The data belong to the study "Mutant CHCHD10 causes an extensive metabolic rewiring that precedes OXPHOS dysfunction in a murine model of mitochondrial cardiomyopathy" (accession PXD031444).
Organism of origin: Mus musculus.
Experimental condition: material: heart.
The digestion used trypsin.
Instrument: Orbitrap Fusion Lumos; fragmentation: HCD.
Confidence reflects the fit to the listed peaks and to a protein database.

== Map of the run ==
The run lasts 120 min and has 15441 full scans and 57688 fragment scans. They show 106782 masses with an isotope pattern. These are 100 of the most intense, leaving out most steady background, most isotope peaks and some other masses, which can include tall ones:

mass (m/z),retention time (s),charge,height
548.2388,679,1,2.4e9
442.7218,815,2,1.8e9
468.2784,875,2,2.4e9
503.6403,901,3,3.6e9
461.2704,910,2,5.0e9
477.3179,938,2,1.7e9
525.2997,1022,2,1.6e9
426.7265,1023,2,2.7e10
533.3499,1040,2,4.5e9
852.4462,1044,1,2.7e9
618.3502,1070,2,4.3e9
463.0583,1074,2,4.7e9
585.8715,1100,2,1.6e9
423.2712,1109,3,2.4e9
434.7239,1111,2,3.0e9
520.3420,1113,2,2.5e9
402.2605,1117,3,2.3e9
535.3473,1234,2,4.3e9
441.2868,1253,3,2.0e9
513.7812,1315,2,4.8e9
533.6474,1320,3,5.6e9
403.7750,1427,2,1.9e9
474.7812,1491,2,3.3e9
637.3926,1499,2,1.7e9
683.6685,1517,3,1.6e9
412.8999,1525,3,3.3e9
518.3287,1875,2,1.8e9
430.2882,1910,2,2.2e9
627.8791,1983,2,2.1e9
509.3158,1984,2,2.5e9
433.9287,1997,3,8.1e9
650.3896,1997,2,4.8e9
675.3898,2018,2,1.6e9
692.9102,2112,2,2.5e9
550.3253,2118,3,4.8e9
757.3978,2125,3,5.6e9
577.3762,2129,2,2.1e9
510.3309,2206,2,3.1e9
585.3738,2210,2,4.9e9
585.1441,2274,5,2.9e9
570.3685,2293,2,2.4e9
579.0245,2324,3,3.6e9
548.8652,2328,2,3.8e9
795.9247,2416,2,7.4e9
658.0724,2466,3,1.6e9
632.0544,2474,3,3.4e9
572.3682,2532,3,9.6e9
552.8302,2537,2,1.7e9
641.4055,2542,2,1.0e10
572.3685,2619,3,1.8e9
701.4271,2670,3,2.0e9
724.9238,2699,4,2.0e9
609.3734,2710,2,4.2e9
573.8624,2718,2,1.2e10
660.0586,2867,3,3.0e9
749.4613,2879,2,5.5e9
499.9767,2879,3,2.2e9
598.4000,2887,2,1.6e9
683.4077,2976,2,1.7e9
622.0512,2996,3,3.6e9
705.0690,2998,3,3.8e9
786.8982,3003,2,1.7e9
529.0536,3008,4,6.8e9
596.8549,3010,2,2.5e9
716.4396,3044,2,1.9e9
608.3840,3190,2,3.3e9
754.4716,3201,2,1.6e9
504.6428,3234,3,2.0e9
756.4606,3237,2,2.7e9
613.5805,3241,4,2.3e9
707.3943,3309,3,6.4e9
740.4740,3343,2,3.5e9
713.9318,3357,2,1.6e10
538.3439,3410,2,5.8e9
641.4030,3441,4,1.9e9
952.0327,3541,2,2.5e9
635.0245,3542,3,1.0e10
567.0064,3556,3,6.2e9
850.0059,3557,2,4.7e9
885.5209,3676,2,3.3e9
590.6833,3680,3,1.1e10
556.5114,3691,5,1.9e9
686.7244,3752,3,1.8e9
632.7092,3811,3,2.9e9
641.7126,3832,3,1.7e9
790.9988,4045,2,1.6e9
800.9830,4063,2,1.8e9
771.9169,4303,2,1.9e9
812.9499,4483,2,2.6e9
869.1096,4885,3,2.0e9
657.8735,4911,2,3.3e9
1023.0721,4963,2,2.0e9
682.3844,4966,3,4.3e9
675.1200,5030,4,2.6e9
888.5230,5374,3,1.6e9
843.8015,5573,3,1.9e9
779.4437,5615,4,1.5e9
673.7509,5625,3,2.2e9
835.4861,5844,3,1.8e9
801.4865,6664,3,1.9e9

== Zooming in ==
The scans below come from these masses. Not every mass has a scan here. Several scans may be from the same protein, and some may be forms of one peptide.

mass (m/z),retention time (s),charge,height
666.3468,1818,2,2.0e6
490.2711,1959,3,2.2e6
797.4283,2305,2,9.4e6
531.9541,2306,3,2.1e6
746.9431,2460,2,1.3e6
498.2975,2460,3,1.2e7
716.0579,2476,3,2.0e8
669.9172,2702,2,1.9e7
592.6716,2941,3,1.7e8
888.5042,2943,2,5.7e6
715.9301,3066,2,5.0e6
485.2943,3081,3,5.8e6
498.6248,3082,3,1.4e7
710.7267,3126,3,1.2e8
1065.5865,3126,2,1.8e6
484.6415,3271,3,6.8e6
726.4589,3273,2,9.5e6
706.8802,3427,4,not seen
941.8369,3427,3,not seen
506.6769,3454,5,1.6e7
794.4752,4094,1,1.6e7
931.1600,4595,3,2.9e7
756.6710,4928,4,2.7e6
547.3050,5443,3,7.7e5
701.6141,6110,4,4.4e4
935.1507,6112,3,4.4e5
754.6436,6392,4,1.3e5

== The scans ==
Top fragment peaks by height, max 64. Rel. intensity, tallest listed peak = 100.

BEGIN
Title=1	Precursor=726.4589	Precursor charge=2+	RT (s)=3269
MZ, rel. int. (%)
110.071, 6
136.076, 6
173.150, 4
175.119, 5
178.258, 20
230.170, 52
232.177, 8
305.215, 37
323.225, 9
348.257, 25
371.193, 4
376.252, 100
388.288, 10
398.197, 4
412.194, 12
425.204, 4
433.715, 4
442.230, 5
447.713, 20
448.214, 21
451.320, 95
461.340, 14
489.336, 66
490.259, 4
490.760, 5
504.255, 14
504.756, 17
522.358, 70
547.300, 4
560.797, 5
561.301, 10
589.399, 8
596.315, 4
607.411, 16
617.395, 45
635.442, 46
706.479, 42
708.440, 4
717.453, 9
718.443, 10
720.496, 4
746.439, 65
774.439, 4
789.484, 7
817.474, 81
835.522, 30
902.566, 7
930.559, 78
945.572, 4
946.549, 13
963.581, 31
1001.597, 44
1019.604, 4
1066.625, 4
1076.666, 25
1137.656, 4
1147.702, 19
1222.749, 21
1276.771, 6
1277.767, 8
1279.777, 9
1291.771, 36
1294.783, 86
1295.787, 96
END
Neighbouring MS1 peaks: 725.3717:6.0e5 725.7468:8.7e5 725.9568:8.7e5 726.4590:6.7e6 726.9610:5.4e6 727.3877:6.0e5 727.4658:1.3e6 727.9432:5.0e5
Interpretation: (tmtpro)-AIQEALAK(tmtpro) 99%
From: Eukaryotic translation initiation factor 5B (Eif5b, Q05D44)
Assignments: b1 376.25; y1 451.32; b5 817.47; b6 930.56; y2 522.36; b2 489.34; b4 746.44; y3 635.44; b3 617.40; b7 1001.60; y4 706.48; tag ion 305.22; y6 963.58; y5 835.52; y7 1076.67; a1 348.26; a2 461.34; y6-NH3 946.55; a4 718.44; precursor-H2O²⁺ 717.45; a3 589.40; a6 902.57; a5 789.48; int. IQEA 442.23; int. IQE 371.19; y6-H2O 945.57

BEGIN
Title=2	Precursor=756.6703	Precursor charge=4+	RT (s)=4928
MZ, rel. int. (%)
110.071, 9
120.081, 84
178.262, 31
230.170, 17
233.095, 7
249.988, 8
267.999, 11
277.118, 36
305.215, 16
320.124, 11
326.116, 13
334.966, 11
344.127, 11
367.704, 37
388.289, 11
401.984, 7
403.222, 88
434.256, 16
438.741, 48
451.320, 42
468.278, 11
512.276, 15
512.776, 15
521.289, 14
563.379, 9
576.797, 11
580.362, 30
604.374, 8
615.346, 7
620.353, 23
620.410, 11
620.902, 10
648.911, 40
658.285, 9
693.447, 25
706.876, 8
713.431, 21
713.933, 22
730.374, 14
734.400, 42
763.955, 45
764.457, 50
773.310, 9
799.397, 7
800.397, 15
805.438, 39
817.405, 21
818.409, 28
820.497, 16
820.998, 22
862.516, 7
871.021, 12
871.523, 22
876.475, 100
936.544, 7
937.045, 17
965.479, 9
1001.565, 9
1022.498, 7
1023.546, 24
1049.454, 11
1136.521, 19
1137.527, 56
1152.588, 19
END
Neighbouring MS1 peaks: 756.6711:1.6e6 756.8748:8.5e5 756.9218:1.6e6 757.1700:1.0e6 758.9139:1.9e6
Interpretation: (tmtpro)-ESVNAAFEMTLTEGNK(tmtpro)LEK(tmtpro) 99%
From: Enoyl-CoA hydratase, mitochondrial (Echs1, Q8BH95)
Assignments: b6 876.48; imm F 120.08; y8²⁺ iso1 764.46; y8²⁺ 763.96; b4 734.40; y1 451.32; y6²⁺ 648.91; b5 805.44; int. FE 277.12; y2 580.36; y3 693.45; b7 1023.55; b3 620.35; y9²⁺ iso1 821.00; y10²⁺ iso1 871.52; y7²⁺ iso1 713.93; y7²⁺ 713.43; b8 1152.59; y9²⁺ 820.50; tag ion 305.22; b1 434.26; b2 521.29; y10²⁺ 871.02; y4²⁺ 563.38; int. GNK(tmtpro) 604.37; int. MT 233.10; y10-NH3²⁺ 862.52; y11²⁺ 936.54

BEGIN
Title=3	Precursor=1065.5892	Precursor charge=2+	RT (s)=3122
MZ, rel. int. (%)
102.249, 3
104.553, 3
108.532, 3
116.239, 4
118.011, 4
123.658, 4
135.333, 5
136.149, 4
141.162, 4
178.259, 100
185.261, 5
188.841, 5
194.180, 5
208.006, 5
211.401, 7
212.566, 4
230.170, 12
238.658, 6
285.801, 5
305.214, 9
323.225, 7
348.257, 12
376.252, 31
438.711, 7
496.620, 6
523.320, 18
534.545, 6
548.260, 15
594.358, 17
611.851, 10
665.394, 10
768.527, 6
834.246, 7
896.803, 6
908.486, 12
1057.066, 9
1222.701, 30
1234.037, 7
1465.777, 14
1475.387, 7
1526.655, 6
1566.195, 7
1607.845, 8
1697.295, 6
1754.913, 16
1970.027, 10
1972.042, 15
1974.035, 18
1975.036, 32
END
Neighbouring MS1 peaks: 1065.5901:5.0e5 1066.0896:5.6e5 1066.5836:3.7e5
Interpretation: (tmtpro)-AFAAGADIK(tmtpro)EMQNR 90%
From: Enoyl-CoA hydratase, mitochondrial (Echs1, Q8BH95)
Assignments: b1 376.25; y7 1222.70; b2 523.32; b3 594.36; y13 1754.91; y4 548.26; y10 1465.78; a1 348.26; b7 908.49; y7²⁺ 611.85; b4 665.39; precursor-NH3²⁺ 1057.07; tag ion 305.21; y12 1607.85

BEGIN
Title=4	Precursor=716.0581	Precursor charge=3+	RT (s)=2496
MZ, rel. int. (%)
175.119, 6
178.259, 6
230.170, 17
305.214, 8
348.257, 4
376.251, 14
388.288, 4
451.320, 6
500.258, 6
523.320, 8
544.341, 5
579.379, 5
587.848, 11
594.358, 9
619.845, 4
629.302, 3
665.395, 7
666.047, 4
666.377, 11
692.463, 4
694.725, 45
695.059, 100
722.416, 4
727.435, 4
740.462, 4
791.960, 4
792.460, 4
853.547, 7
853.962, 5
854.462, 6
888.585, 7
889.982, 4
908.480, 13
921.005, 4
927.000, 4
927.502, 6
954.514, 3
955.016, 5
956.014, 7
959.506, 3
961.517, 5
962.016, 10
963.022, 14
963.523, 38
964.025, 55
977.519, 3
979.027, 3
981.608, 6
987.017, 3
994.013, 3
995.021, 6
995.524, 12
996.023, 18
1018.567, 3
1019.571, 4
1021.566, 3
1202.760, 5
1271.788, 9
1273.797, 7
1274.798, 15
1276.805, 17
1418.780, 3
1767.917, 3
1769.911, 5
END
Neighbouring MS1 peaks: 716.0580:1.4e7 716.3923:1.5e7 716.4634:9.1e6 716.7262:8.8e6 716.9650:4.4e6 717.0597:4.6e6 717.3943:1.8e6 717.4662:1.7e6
Against scan 3, the neutral mass is about 15.99 Da heavier. Shared peaks include that scan's b1, b2, b3, b4 and b7. Moved by the same mass, divided by the ion's charge: that scan's y7²⁺ to 619.85.
Interpretation: (tmtpro)-AFAAGADIK(tmtpro)EM(ox)QNR 90%
From: Enoyl-CoA hydratase, mitochondrial (Echs1, Q8BH95)
Assignments: precursor-CH4SO³⁺ iso1 695.06; precursor-CH4SO³⁺ 694.73; b1 376.25; b7 908.48; y7-CH4SO²⁺ 587.85; b3 594.36; b2 523.32; tag ion 305.21; b4 665.40; y1 175.12; y4-CH4SO 500.26; b10²⁺ iso1 792.46; a1 348.26; b9²⁺ 727.44; b5 722.42; b10²⁺ 791.96; y7²⁺ 619.85; b8 1021.57; b13-H2O²⁺ 977.52; y5-CH4SO 629.30

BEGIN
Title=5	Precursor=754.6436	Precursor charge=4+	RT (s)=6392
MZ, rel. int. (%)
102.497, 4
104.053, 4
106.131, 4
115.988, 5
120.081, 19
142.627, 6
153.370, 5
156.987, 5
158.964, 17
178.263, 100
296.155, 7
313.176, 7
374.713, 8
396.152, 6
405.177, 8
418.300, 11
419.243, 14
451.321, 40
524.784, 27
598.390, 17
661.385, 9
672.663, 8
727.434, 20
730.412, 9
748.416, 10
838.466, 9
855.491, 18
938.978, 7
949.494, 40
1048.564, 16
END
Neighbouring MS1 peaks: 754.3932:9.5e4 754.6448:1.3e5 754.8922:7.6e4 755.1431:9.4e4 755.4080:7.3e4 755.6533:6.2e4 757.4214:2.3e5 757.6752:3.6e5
Interpretation: not identified
Part of the spectrum fits: (tmtpro)-IEGGSSNVFSMFEQTQIQEFK(tmtpro) (4+, m/z 754.39): y1 451.32; y2 598.39; b4 661.39; y3 727.43; b5 748.42; y4 855.49; b7 949.49; b8 1048.56

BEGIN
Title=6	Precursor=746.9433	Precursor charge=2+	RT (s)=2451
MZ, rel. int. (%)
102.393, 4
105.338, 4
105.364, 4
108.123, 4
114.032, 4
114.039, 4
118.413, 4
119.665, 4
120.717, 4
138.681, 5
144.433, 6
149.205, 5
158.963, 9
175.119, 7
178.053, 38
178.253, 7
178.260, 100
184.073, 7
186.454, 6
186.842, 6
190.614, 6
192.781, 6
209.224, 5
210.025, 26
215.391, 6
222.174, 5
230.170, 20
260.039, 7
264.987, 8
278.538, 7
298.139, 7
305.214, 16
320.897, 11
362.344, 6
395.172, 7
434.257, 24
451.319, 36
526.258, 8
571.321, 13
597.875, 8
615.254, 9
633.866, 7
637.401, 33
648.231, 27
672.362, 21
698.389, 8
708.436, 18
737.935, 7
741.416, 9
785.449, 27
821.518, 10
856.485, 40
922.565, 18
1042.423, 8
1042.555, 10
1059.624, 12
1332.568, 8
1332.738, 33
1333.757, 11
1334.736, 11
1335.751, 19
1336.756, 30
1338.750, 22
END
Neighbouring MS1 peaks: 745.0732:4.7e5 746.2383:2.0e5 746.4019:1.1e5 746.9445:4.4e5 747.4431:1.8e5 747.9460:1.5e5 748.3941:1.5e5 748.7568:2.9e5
Interpretation: (tmtpro)-EHTLAWK(tmtpro) 99%
From: Trifunctional purine biosynthetic protein adenosine-3 (Gart, Q64737)
Assignments: b5 856.49; y1 451.32; y2 637.40; b4 785.45; b1 434.26; b3 672.36; y3 708.44; y5 922.57; tag ion 305.21; b2 571.32; y6 1059.62; y4 821.52; b6 1042.56; precursor-H2O²⁺ 737.94

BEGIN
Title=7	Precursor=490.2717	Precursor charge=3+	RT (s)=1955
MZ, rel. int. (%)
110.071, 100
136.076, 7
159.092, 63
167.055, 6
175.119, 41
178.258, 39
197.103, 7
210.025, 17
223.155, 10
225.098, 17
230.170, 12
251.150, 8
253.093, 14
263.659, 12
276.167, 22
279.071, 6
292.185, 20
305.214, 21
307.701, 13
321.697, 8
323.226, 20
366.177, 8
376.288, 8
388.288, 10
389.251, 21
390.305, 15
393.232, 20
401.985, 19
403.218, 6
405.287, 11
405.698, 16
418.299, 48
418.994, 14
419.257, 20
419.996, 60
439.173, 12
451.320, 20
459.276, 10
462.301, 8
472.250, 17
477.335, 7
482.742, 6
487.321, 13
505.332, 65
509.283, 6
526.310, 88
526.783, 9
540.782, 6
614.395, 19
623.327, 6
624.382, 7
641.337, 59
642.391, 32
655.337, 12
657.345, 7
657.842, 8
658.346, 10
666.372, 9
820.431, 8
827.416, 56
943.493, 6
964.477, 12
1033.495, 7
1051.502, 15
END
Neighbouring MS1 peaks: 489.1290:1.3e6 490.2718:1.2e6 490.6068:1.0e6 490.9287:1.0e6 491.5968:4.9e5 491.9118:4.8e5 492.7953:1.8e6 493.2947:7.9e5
Interpretation: (tmtpro)-LSHWDHITR 99%
From: Enoyl-CoA hydratase, mitochondrial (Echs1, Q8BH95)
Assignments: imm H 110.07; y4 526.31; b2 505.33; imm W 159.09; y5 641.34; y6 827.42; b1 418.30; y1 175.12; b3 642.39; y2 276.17; y3 389.25; tag ion 305.21; a3 614.40; b5²⁺ 472.25; int. SH 225.10; y6-NH3²⁺ 405.70; y8 1051.50; a1 390.31; int. DH 253.09; b2-H2O 487.32; y7 964.48; int. HWD 439.17; y4²⁺ 263.66; int. HI-CO 223.16; int. HI 251.15; b3²⁺ 321.70; int. DHI 366.18; a2 477.34; int. SH-CO 197.10; b3-H2O 624.38; y8-H2O 1033.50; y4-NH3 509.28; y7²⁺ 482.74; b6²⁺ 540.78; b5 943.49; y5-H2O 623.33

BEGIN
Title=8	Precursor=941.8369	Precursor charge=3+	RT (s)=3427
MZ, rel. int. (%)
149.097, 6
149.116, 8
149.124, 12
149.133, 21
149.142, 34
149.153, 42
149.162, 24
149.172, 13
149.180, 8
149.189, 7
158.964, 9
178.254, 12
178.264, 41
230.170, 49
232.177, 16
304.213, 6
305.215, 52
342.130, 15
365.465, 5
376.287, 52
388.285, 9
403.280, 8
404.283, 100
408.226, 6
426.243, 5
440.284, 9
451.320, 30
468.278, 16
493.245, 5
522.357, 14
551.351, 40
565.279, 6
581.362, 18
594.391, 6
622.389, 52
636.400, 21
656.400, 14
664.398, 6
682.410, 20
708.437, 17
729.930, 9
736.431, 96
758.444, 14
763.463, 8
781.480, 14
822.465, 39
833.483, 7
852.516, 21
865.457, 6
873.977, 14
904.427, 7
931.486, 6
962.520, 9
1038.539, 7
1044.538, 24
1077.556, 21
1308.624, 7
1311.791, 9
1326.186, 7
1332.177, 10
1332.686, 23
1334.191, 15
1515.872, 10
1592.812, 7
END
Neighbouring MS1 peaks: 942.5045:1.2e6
Interpretation: (tmtpro)-VFANPEDC(cam)AGFGK(tmtpro)GENAK(tmtpro) 99%
From: Microsomal glutathione S-transferase 1 (Mgst1, Q91VS7)
Assignments: b1 404.28; b4 736.43; a1 376.29; tag ion 305.22; b3 622.39; b2 551.35; y5 822.47; y1 451.32; y14²⁺ 1044.54; y3 636.40; b7 1077.56; a4 708.44; int. PED 342.13; y7²⁺ 656.40; y11²⁺ 873.98; y2 522.36; y9²⁺ 758.44; y9 1515.87; y7 1311.79; y8²⁺ 729.93; b6 962.52; b5 833.48; b9 1308.62; y11-NH3²⁺ 865.46; a3 594.39; y12²⁺ 931.49

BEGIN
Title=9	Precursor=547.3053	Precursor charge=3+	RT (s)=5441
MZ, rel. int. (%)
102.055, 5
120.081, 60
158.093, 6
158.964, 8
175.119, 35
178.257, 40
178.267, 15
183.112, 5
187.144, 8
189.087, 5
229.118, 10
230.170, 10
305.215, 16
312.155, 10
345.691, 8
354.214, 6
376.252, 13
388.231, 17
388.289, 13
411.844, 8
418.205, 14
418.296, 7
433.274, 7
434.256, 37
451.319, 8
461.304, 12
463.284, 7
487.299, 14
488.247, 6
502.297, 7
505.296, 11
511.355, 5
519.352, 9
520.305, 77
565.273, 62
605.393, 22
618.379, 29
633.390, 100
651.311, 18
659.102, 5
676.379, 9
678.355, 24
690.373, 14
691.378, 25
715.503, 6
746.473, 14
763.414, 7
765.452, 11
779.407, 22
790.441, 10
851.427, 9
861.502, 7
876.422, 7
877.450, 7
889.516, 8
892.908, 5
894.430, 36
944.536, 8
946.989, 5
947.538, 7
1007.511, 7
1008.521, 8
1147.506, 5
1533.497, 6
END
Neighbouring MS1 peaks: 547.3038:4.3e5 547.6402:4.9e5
Interpretation: (tmtpro)-ASGIIDTLFQDR 99%
From: Clusterin (Clu, Q06890)
Assignments: b4 633.39; b3 520.31; y4 565.27; imm F 120.08; y7 894.43; y1 175.12; y5 678.36; y6 779.41; a4 605.39; tag ion 305.22; y3 418.21; b5 746.47; b1 376.25; int. ID 229.12; b7-H2O 944.54; y8 iso1 1008.52; y7-H2O 876.42; y8 1007.51; b6 861.50; b3-H2O 502.30; b2 463.28; y1-NH3 158.09

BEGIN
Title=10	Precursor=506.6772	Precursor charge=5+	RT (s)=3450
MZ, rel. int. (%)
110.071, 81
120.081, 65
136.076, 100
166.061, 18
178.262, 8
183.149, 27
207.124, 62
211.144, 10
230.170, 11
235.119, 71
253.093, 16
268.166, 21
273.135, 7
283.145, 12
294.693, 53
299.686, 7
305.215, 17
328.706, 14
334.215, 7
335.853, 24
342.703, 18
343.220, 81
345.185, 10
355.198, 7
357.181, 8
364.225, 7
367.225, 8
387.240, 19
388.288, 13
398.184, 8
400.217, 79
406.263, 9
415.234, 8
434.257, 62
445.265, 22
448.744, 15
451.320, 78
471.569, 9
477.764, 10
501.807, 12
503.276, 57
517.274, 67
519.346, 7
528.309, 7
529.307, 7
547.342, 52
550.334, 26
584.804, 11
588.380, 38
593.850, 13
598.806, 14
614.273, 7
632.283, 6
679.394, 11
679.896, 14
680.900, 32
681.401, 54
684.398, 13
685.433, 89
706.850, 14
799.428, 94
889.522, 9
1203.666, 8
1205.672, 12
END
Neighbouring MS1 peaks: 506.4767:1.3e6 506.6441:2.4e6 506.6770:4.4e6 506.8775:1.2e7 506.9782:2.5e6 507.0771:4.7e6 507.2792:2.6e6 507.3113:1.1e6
Interpretation: (tmtpro)-ELHDPHYFSPIGFPHK(tmtpro) 99%
From: Clusterin (Clu, Q06890)
Assignments: imm Y 136.08; b4 799.43; y3 685.43; imm H 110.07; y3²⁺ 343.22; b4²⁺ 400.22; y1 451.32; int. PH 235.12; b6²⁺ 517.27; imm F 120.08; int. PH-CO 207.12; b1 434.26; precursor-NH3⁵⁺ 503.28; y2²⁺ 294.69; b2 547.34; y2 588.38; int. PI-CO 183.15; y7²⁺ 550.33; y5²⁺ 445.27; int. PIG 268.17; b3²⁺ 342.70; tag ion 305.22; int. HD 253.09; b5²⁺ 448.74; b9-H2O²⁺ 706.85; b7²⁺ 598.81; b3 684.40; y8²⁺ 593.85; y6²⁺ 501.81; b6³⁺ 345.19; int. PI 211.14; a1 406.26; y5 889.52; int. PHY 398.18; y7³⁺ 367.23; int. PIGF 415.23; int. SPIG 355.20; a2 519.35; int. PHYFS 632.28

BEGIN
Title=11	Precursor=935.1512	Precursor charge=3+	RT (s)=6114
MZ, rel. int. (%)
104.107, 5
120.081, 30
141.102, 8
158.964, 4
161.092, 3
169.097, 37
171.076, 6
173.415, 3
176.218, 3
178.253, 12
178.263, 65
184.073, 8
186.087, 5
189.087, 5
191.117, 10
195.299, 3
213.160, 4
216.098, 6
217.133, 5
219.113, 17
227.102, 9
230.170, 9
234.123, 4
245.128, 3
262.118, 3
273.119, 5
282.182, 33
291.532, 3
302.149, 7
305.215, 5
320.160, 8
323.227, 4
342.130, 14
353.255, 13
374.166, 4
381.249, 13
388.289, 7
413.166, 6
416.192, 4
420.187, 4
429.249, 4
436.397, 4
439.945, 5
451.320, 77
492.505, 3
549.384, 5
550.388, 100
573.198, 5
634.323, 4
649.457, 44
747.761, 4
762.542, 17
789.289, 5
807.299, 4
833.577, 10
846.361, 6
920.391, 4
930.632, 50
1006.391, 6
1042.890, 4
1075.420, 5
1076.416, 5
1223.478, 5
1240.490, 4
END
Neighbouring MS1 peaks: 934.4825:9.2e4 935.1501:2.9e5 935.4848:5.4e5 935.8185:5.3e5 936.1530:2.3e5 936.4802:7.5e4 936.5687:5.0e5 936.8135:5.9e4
Interpretation: AFTNPEDAC(cam)SFITSANFPALVVK(tmtpro) 99%
From: Trifunctional purine biosynthetic protein adenosine-3 (Gart, Q64737)
Assignments: y2 550.39; y1 451.32; y6 930.63; y3 649.46; int. PA 169.10; int. PAL 282.18; imm F 120.08; b2 219.11; y4 762.54; int. PED 342.13; int. PALV 381.25; a2 191.12; y5 833.58; int. PE 227.10; b3 320.16; int. PA-CO 141.10; b3-H2O 302.15; int. PEDA 413.17; b8 846.36; int. TN 216.10; b9 1006.39; int. TS-H2O 171.08; int. PEDAC(cam) 573.20; b11-NH3 1223.48; int. FP-CO 217.13; int. TS 189.09; int. AN 186.09; b10-H2O iso1 1076.42; int. SAN 273.12; tag ion 305.22; b10-H2O 1075.42; int. FPAL 429.25; b4-H2O 416.19; int. NF-CO 234.12; b11 1240.49; int. LV 213.16; int. TSAN 374.17; int. SANF 420.19; int. NF 262.12; int. FP 245.13; int. TS-CO 161.09

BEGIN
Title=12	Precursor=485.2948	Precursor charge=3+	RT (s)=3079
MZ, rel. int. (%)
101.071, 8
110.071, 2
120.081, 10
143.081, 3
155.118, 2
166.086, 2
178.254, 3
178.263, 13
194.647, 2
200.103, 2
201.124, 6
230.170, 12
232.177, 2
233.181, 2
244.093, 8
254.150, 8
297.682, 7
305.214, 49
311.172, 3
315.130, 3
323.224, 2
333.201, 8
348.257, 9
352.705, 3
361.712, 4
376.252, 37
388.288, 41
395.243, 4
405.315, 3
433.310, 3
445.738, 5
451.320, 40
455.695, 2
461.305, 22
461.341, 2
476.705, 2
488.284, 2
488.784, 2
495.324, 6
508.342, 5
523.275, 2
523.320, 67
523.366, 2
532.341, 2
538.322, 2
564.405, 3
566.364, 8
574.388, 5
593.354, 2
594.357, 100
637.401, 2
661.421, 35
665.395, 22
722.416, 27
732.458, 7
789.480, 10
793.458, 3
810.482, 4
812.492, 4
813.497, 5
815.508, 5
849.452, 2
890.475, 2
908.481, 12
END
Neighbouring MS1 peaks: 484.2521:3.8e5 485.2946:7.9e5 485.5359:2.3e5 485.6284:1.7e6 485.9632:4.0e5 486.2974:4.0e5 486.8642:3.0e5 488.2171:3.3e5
Relative to scan 3, this peptide measures about 676.30 Da lighter. The peaks in common include that scan's b1, b2, b3 and b4. Shifted by that mass: scan 3's y10 to 789.48 (y5 here).
Interpretation: (tmtpro)-AFAAGAD(-h2o)IK(tmtpro) 90%
From: Enoyl-CoA hydratase, mitochondrial (Echs1, Q8BH95)
Assignments: b3 594.36; b2 523.32; tag ion 305.21; y1 451.32; b1 376.25; y3 661.42; b5 722.42; b4 665.40; y5 789.48; imm F 120.08; a1 348.26; a3 566.36; y4 732.46; a2 495.32; y5²⁺ 395.24; int. AA 143.08; y2 564.41; b6 793.46; y1-H2O 433.31; int. AAG 200.10; a4 637.40; b7 890.48

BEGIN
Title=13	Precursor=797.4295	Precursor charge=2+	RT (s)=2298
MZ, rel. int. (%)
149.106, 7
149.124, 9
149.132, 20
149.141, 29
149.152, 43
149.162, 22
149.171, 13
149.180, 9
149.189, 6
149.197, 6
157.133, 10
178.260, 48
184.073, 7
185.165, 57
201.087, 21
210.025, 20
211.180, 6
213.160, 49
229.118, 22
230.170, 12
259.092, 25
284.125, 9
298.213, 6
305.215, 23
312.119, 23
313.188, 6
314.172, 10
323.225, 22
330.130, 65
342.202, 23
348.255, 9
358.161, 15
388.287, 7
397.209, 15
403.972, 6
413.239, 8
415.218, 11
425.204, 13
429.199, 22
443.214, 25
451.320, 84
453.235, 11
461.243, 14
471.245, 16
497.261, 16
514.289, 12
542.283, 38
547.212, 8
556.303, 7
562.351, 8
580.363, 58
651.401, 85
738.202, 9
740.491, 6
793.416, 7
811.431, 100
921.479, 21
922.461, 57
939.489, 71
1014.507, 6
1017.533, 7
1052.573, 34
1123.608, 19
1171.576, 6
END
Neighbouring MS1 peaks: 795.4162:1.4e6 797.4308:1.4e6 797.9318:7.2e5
Interpretation: LVEEAIQC(cam)AEK(tmtpro) 99%
From: Enoyl-CoA hydratase, mitochondrial (Echs1, Q8BH95)
Assignments: y4 811.43; y3 651.40; y1 451.32; y5 939.49; int. EEA 330.13; y2 580.36; a2 185.17; y5-NH3 922.46; b2 213.16; b5 542.28; y6 1052.57; int. EEAI 443.21; int. EE 259.09; tag ion 305.22; int. EEA-H2O 312.12; b3 342.20; int. VEEA 429.20; int. VE 229.12; int. EA 201.09; y5-H2O 921.48; y7 1123.61; b4 471.25; int. VEE 358.16; y5-H2O²⁺ 461.24; a5 514.29; b4-H2O 453.24; int. EAI 314.17; y2-H2O 562.35; y4-H2O 793.42; int. AIQ 313.19

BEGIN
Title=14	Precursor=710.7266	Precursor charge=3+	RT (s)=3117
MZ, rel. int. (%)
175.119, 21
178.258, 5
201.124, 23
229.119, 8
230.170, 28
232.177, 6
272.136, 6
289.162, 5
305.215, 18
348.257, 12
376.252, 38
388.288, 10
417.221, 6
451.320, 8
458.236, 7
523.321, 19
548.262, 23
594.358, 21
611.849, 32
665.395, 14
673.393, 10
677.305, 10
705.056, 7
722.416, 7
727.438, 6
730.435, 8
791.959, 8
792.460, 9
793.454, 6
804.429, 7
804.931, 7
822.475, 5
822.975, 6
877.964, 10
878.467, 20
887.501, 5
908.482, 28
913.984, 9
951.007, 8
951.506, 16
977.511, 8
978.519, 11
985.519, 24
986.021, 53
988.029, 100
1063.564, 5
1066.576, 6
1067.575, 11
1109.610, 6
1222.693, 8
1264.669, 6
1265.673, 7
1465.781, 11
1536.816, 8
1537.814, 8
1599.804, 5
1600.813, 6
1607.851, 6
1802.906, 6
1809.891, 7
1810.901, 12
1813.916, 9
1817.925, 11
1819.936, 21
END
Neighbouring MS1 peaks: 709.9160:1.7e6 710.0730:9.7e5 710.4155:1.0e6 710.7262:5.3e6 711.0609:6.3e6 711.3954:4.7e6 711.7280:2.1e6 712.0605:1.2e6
Same neutral mass as scan 3, at another charge and at about the same time. The peaks in common include that scan's b3, b4, b7, y4, y7, y7²⁺, y10 and y12.
Interpretation: (tmtpro)-AFAAGADIK(tmtpro)EMQNR 99%
From: Enoyl-CoA hydratase, mitochondrial (Echs1, Q8BH95)
Assignments: b1 376.25; y7²⁺ 611.85; b7 908.48; y4 548.26; b3 594.36; y1 175.12; y13²⁺ iso1 878.47; b2 523.32; tag ion 305.22; b4 665.40; a1 348.26; y10 1465.78; y5 677.31; y13²⁺ 877.96; b10²⁺ iso1 792.46; y11 iso1 1537.81; y11 1536.82; y7 1222.69; b10²⁺ 791.96; precursor-NH3³⁺ 705.06; y12²⁺ iso1 804.93; b5 722.42; y12²⁺ 804.43; y2-NH3 272.14; b6 793.45; b9²⁺ 727.44; y12 1607.85; y6 1109.61; y3 417.22; y2 289.16

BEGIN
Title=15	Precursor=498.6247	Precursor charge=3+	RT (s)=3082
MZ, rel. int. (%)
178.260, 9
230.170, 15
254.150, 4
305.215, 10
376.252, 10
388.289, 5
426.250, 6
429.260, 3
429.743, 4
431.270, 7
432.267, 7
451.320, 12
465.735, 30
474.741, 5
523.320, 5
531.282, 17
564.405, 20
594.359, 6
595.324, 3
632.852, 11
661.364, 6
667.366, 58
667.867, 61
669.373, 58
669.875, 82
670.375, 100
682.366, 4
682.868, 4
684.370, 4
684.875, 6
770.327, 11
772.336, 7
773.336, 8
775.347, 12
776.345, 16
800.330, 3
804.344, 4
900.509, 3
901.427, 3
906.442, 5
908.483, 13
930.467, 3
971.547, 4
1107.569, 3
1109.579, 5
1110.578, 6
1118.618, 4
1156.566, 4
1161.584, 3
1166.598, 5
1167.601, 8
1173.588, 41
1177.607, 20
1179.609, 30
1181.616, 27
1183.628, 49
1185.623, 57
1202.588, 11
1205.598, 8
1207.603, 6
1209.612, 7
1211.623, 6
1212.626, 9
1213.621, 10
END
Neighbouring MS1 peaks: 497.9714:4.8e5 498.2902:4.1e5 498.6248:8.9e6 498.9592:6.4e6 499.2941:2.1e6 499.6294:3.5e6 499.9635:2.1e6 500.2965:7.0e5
Interpretation: (tmtpro)-AFAAGADIK(tmtpro) with a sodium ion in place of a proton (+21.982 Da); the site is not settled 40%
From: Enoyl-CoA hydratase, mitochondrial (Echs1, Q8BH95), if the peptide is right
Assignments: y2 564.41; y1 451.32; b1 376.25; tag ion 305.22; b3 594.36; b2 523.32; y8 1118.62; y7 971.55; b7 930.47; y6 900.51

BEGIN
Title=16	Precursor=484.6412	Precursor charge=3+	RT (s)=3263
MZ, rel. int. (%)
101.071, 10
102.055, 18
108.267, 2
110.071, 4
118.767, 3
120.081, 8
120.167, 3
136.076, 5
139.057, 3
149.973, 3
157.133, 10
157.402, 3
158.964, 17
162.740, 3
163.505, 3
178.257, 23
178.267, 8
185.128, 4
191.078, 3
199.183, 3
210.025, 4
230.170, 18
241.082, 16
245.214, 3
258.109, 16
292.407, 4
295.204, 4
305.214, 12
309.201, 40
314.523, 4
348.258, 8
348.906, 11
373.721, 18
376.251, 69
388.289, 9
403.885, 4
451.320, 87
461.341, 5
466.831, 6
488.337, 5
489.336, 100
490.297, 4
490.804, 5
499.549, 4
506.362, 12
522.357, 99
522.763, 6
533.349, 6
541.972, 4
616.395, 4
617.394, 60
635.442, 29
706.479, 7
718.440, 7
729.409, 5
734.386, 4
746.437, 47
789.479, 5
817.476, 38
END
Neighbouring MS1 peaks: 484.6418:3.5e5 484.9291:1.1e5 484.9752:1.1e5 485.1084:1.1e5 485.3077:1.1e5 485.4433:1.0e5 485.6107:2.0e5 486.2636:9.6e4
The same neutral mass as scan 1, in a different charge state and at about the same time. The peaks in common include scan 1's b2, b3, b4, b5, y1, y2, y3 and y4.
Interpretation: (tmtpro)-AIQEALAK(tmtpro) 99%
From: Eukaryotic translation initiation factor 5B (Eif5b, Q05D44)
Assignments: b2 489.34; y2 522.36; y1 451.32; b1 376.25; b3 617.39; b4 746.44; b5 817.48; y3 635.44; imm E 102.06; int. QE 258.11; tag ion 305.21; imm Q 101.07; int. AL-CO 157.13; a1 348.26; y4 706.48; a4 718.44; a5 789.48; a2 461.34; b4-NH3 729.41; int. AL 185.13

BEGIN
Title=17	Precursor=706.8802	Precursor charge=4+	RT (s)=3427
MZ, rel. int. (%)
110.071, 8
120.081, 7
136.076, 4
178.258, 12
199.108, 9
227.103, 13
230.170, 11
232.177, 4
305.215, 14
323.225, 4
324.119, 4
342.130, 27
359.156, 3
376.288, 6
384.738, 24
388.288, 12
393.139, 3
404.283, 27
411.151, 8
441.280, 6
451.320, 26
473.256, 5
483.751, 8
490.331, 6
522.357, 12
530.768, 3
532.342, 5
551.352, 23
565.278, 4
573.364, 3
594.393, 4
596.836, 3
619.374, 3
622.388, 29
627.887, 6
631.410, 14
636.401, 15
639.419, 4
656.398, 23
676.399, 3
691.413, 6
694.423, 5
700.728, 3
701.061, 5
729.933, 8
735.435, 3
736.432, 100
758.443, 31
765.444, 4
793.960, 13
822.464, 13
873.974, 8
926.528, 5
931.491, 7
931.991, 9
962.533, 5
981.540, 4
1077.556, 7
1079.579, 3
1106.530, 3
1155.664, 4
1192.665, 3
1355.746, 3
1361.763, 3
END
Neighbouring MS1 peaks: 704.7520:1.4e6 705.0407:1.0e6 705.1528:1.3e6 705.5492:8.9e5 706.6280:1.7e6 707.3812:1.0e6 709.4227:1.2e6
Interpretation: (tmtpro)-VFANPEDC(cam)AGFGK(tmtpro)GENAK(tmtpro) as its M+1 isotope 99%
From: Microsomal glutathione S-transferase 1 (Mgst1, Q91VS7)
Assignments: b4 736.43; y9²⁺ 758.44; b3 622.39; int. PED 342.13; b1 404.28; y1 451.32; b2 551.35; y7²⁺ 656.40; y3 636.40; tag ion 305.22; int. PE 227.10; y5 822.46; y10²⁺ 793.96; y2 522.36; int. PE-CO 199.11; y12²⁺ iso1 931.99; y11²⁺ 873.97; y8²⁺ 729.93; b7 1077.56; y12²⁺ 931.49; imm F 120.08; a1 376.29; y6²⁺ 627.89; int. GK(tmtpro) 490.33; int. GFGK(tmtpro) 694.42; b6 962.53; int. PED-H2O 324.12; y4 765.44; a3 594.39; int. GK(tmtpro)GE 676.40; y3-NH3 619.37

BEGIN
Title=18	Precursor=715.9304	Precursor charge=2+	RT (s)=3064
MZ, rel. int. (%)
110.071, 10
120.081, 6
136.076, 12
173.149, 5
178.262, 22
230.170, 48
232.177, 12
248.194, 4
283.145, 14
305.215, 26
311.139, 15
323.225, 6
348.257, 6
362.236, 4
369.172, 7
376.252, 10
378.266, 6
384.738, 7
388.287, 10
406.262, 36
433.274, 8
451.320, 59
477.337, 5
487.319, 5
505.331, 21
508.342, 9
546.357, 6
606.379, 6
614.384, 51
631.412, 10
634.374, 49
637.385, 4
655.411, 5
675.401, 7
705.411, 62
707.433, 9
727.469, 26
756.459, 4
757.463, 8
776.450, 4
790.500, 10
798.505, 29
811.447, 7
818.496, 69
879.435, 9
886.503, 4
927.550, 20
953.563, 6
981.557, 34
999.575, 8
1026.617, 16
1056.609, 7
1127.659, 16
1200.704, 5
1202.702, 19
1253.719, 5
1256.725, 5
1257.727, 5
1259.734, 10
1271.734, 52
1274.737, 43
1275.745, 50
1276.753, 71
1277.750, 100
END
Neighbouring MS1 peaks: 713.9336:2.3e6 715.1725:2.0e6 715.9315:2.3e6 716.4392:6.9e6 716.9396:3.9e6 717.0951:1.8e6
Interpretation: (tmtpro)-AGIETFGK(tmtpro) 90%
From: Bifunctional methylenetetrahydrofolate dehydrogenase/cyclohydrolase 2, mitochondrial (Mthfd2l, D3YZG8)
Assignments: y1 451.32; y6-NH3 981.56; tag ion 305.22; b1 376.25; y2 508.34; b2 433.27; b4 675.40; imm F 120.08; b3 546.36; a1 348.26; y3 655.41; y4 756.46; b5 776.45
Another precursor seems to contribute: (tmtpro)-TVEALYK(tmtpro) (2+, m/z 716.44): b2 505.33; y2 614.38; b3 634.37; b4 705.41; y3 727.47; y4 798.51; b5 818.50; y5 927.55; y6 1026.62

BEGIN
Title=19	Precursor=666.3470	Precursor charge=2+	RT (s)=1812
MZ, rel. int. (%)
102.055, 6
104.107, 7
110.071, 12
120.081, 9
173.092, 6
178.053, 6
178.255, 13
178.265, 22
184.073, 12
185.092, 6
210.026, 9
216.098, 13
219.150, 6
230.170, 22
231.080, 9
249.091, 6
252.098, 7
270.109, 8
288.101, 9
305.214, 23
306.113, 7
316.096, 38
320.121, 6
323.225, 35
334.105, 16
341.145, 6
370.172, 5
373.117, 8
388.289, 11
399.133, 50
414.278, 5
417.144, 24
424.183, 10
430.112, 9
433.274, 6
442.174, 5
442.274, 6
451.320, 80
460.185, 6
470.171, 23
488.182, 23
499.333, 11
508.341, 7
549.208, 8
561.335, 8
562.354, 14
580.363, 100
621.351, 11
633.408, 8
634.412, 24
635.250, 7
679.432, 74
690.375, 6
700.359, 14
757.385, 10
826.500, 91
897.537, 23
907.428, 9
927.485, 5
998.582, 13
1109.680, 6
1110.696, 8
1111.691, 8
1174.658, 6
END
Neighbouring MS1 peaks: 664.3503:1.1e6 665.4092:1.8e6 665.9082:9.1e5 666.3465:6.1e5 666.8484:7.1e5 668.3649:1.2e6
Interpretation: EGM(ox)TAFVEK(tmtpro) 99%
From: Enoyl-CoA hydratase, mitochondrial (Echs1, Q8BH95)
Assignments: y2 580.36; y4 826.50; y1 451.32; y3 679.43; b3-H2O 316.10; b4-H2O 417.14; tag ion 305.21; b5-H2O 488.18; y5 897.54; b3 334.11; y2-H2O 562.35; y6 998.58; int. M(ox)T-H2O 231.08; imm F 120.08; b3-CH4SO 270.11; a3 306.11; b6-H2O 635.25; a1 102.06; int. TA 173.09; int. M(ox)T 249.09

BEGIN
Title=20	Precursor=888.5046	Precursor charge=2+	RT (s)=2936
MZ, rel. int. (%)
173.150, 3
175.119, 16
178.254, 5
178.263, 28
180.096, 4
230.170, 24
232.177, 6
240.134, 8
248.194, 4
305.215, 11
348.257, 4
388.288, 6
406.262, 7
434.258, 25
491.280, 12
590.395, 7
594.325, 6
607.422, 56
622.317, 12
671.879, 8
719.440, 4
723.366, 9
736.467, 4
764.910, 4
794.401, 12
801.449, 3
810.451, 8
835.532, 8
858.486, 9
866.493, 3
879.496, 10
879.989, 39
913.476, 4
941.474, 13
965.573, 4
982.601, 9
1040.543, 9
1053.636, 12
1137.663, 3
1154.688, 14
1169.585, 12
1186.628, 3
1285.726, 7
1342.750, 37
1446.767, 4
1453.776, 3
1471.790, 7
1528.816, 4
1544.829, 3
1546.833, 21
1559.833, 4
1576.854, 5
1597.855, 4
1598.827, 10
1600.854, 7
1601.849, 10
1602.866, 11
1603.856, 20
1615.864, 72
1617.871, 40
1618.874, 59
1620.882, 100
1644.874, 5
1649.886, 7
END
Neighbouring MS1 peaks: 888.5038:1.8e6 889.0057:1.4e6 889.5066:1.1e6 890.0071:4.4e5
Interpretation: (tmtpro)-EGMTAFVEK(tmtpro)R 99%
From: Enoyl-CoA hydratase, mitochondrial (Echs1, Q8BH95)
Assignments: y2 607.42; precursor-NH3²⁺ 879.99; y9 1342.75; b1 434.26; y1 175.12; y7 1154.69; b6 941.47; b8 1169.59; y6 1053.64; b3 622.32; b2 491.28; b5 794.40; tag ion 305.22; precursor-H2O²⁺ 879.50; y5 982.60; b7 1040.54; b4 723.37; y4 835.53; y9²⁺ 671.88; y8 1285.73; a1 406.26; y2-NH3 590.40; a3 594.33; y3-NH3 719.44; a6 913.48; y5-NH3 965.57; y3 736.47; y7-NH3 1137.66; b9²⁺ 801.45

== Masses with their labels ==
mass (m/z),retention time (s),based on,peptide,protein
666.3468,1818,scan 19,EGM(ox)TAFVEK(tmtpro),Echs1
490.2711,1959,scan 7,(tmtpro)-LSHWDHITR,Echs1
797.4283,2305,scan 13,LVEEAIQC(cam)AEK(tmtpro),Echs1
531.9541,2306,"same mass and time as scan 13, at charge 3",LVEEAIQC(cam)AEK(tmtpro),Echs1
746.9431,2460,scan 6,(tmtpro)-EHTLAWK(tmtpro),Gart
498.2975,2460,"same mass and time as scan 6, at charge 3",(tmtpro)-EHTLAWK(tmtpro),Gart
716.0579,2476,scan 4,(tmtpro)-AFAAGADIK(tmtpro)EM(ox)QNR,Echs1
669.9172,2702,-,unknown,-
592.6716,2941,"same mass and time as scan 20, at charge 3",(tmtpro)-EGMTAFVEK(tmtpro)R,Echs1
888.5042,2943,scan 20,(tmtpro)-EGMTAFVEK(tmtpro)R,Echs1
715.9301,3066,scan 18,(tmtpro)-AGIETFGK(tmtpro),Mthfd2l
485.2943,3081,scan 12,(tmtpro)-AFAAGAD(-h2o)IK(tmtpro),Echs1
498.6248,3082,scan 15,(tmtpro)-AFAAGADIK(tmtpro) with a sodium ion in place of a proton (+21.982 Da) (unlocalised) (only a guess),"Echs1, if the peptide is right"
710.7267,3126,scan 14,(tmtpro)-AFAAGADIK(tmtpro)EMQNR,Echs1
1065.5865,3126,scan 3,(tmtpro)-AFAAGADIK(tmtpro)EMQNR,Echs1
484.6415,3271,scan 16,(tmtpro)-AIQEALAK(tmtpro),Eif5b
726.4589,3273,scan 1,(tmtpro)-AIQEALAK(tmtpro),Eif5b
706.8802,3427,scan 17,(tmtpro)-VFANPEDC(cam)AGFGK(tmtpro)GENAK(tmtpro) as its M+1 isotope,Mgst1
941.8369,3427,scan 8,(tmtpro)-VFANPEDC(cam)AGFGK(tmtpro)GENAK(tmtpro),Mgst1
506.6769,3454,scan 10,(tmtpro)-ELHDPHYFSPIGFPHK(tmtpro),Clu
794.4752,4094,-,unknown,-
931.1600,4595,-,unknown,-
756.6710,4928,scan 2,(tmtpro)-ESVNAAFEMTLTEGNK(tmtpro)LEK(tmtpro),Echs1
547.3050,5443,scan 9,(tmtpro)-ASGIIDTLFQDR,Clu
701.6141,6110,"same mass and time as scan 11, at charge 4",AFTNPEDAC(cam)SFITSANFPALVVK(tmtpro),Gart
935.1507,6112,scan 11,AFTNPEDAC(cam)SFITSANFPALVVK(tmtpro),Gart
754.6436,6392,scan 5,unknown,-

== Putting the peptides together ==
- Scans 2, 3, 4, 7, 12, 13, 14, 19 and 20: 7 peptides of Enoyl-CoA hydratase, mitochondrial (Echs1, Q8BH95). These scans cover residues 93-106, 117-125, 218-228, 242-260 and 274-283 of its 290 residues. Scan 15 may belong here too.
- Scans 6 and 11: 2 peptides of Trifunctional purine biosynthetic protein adenosine-3 (Gart, Q64737). These scans cover residues 14-20 and 126-148 of its 1010 residues.
- Scans 9 and 10: 2 peptides of Clusterin (Clu, Q06890). These scans cover residues 182-193 and 198-213 of its 448 residues.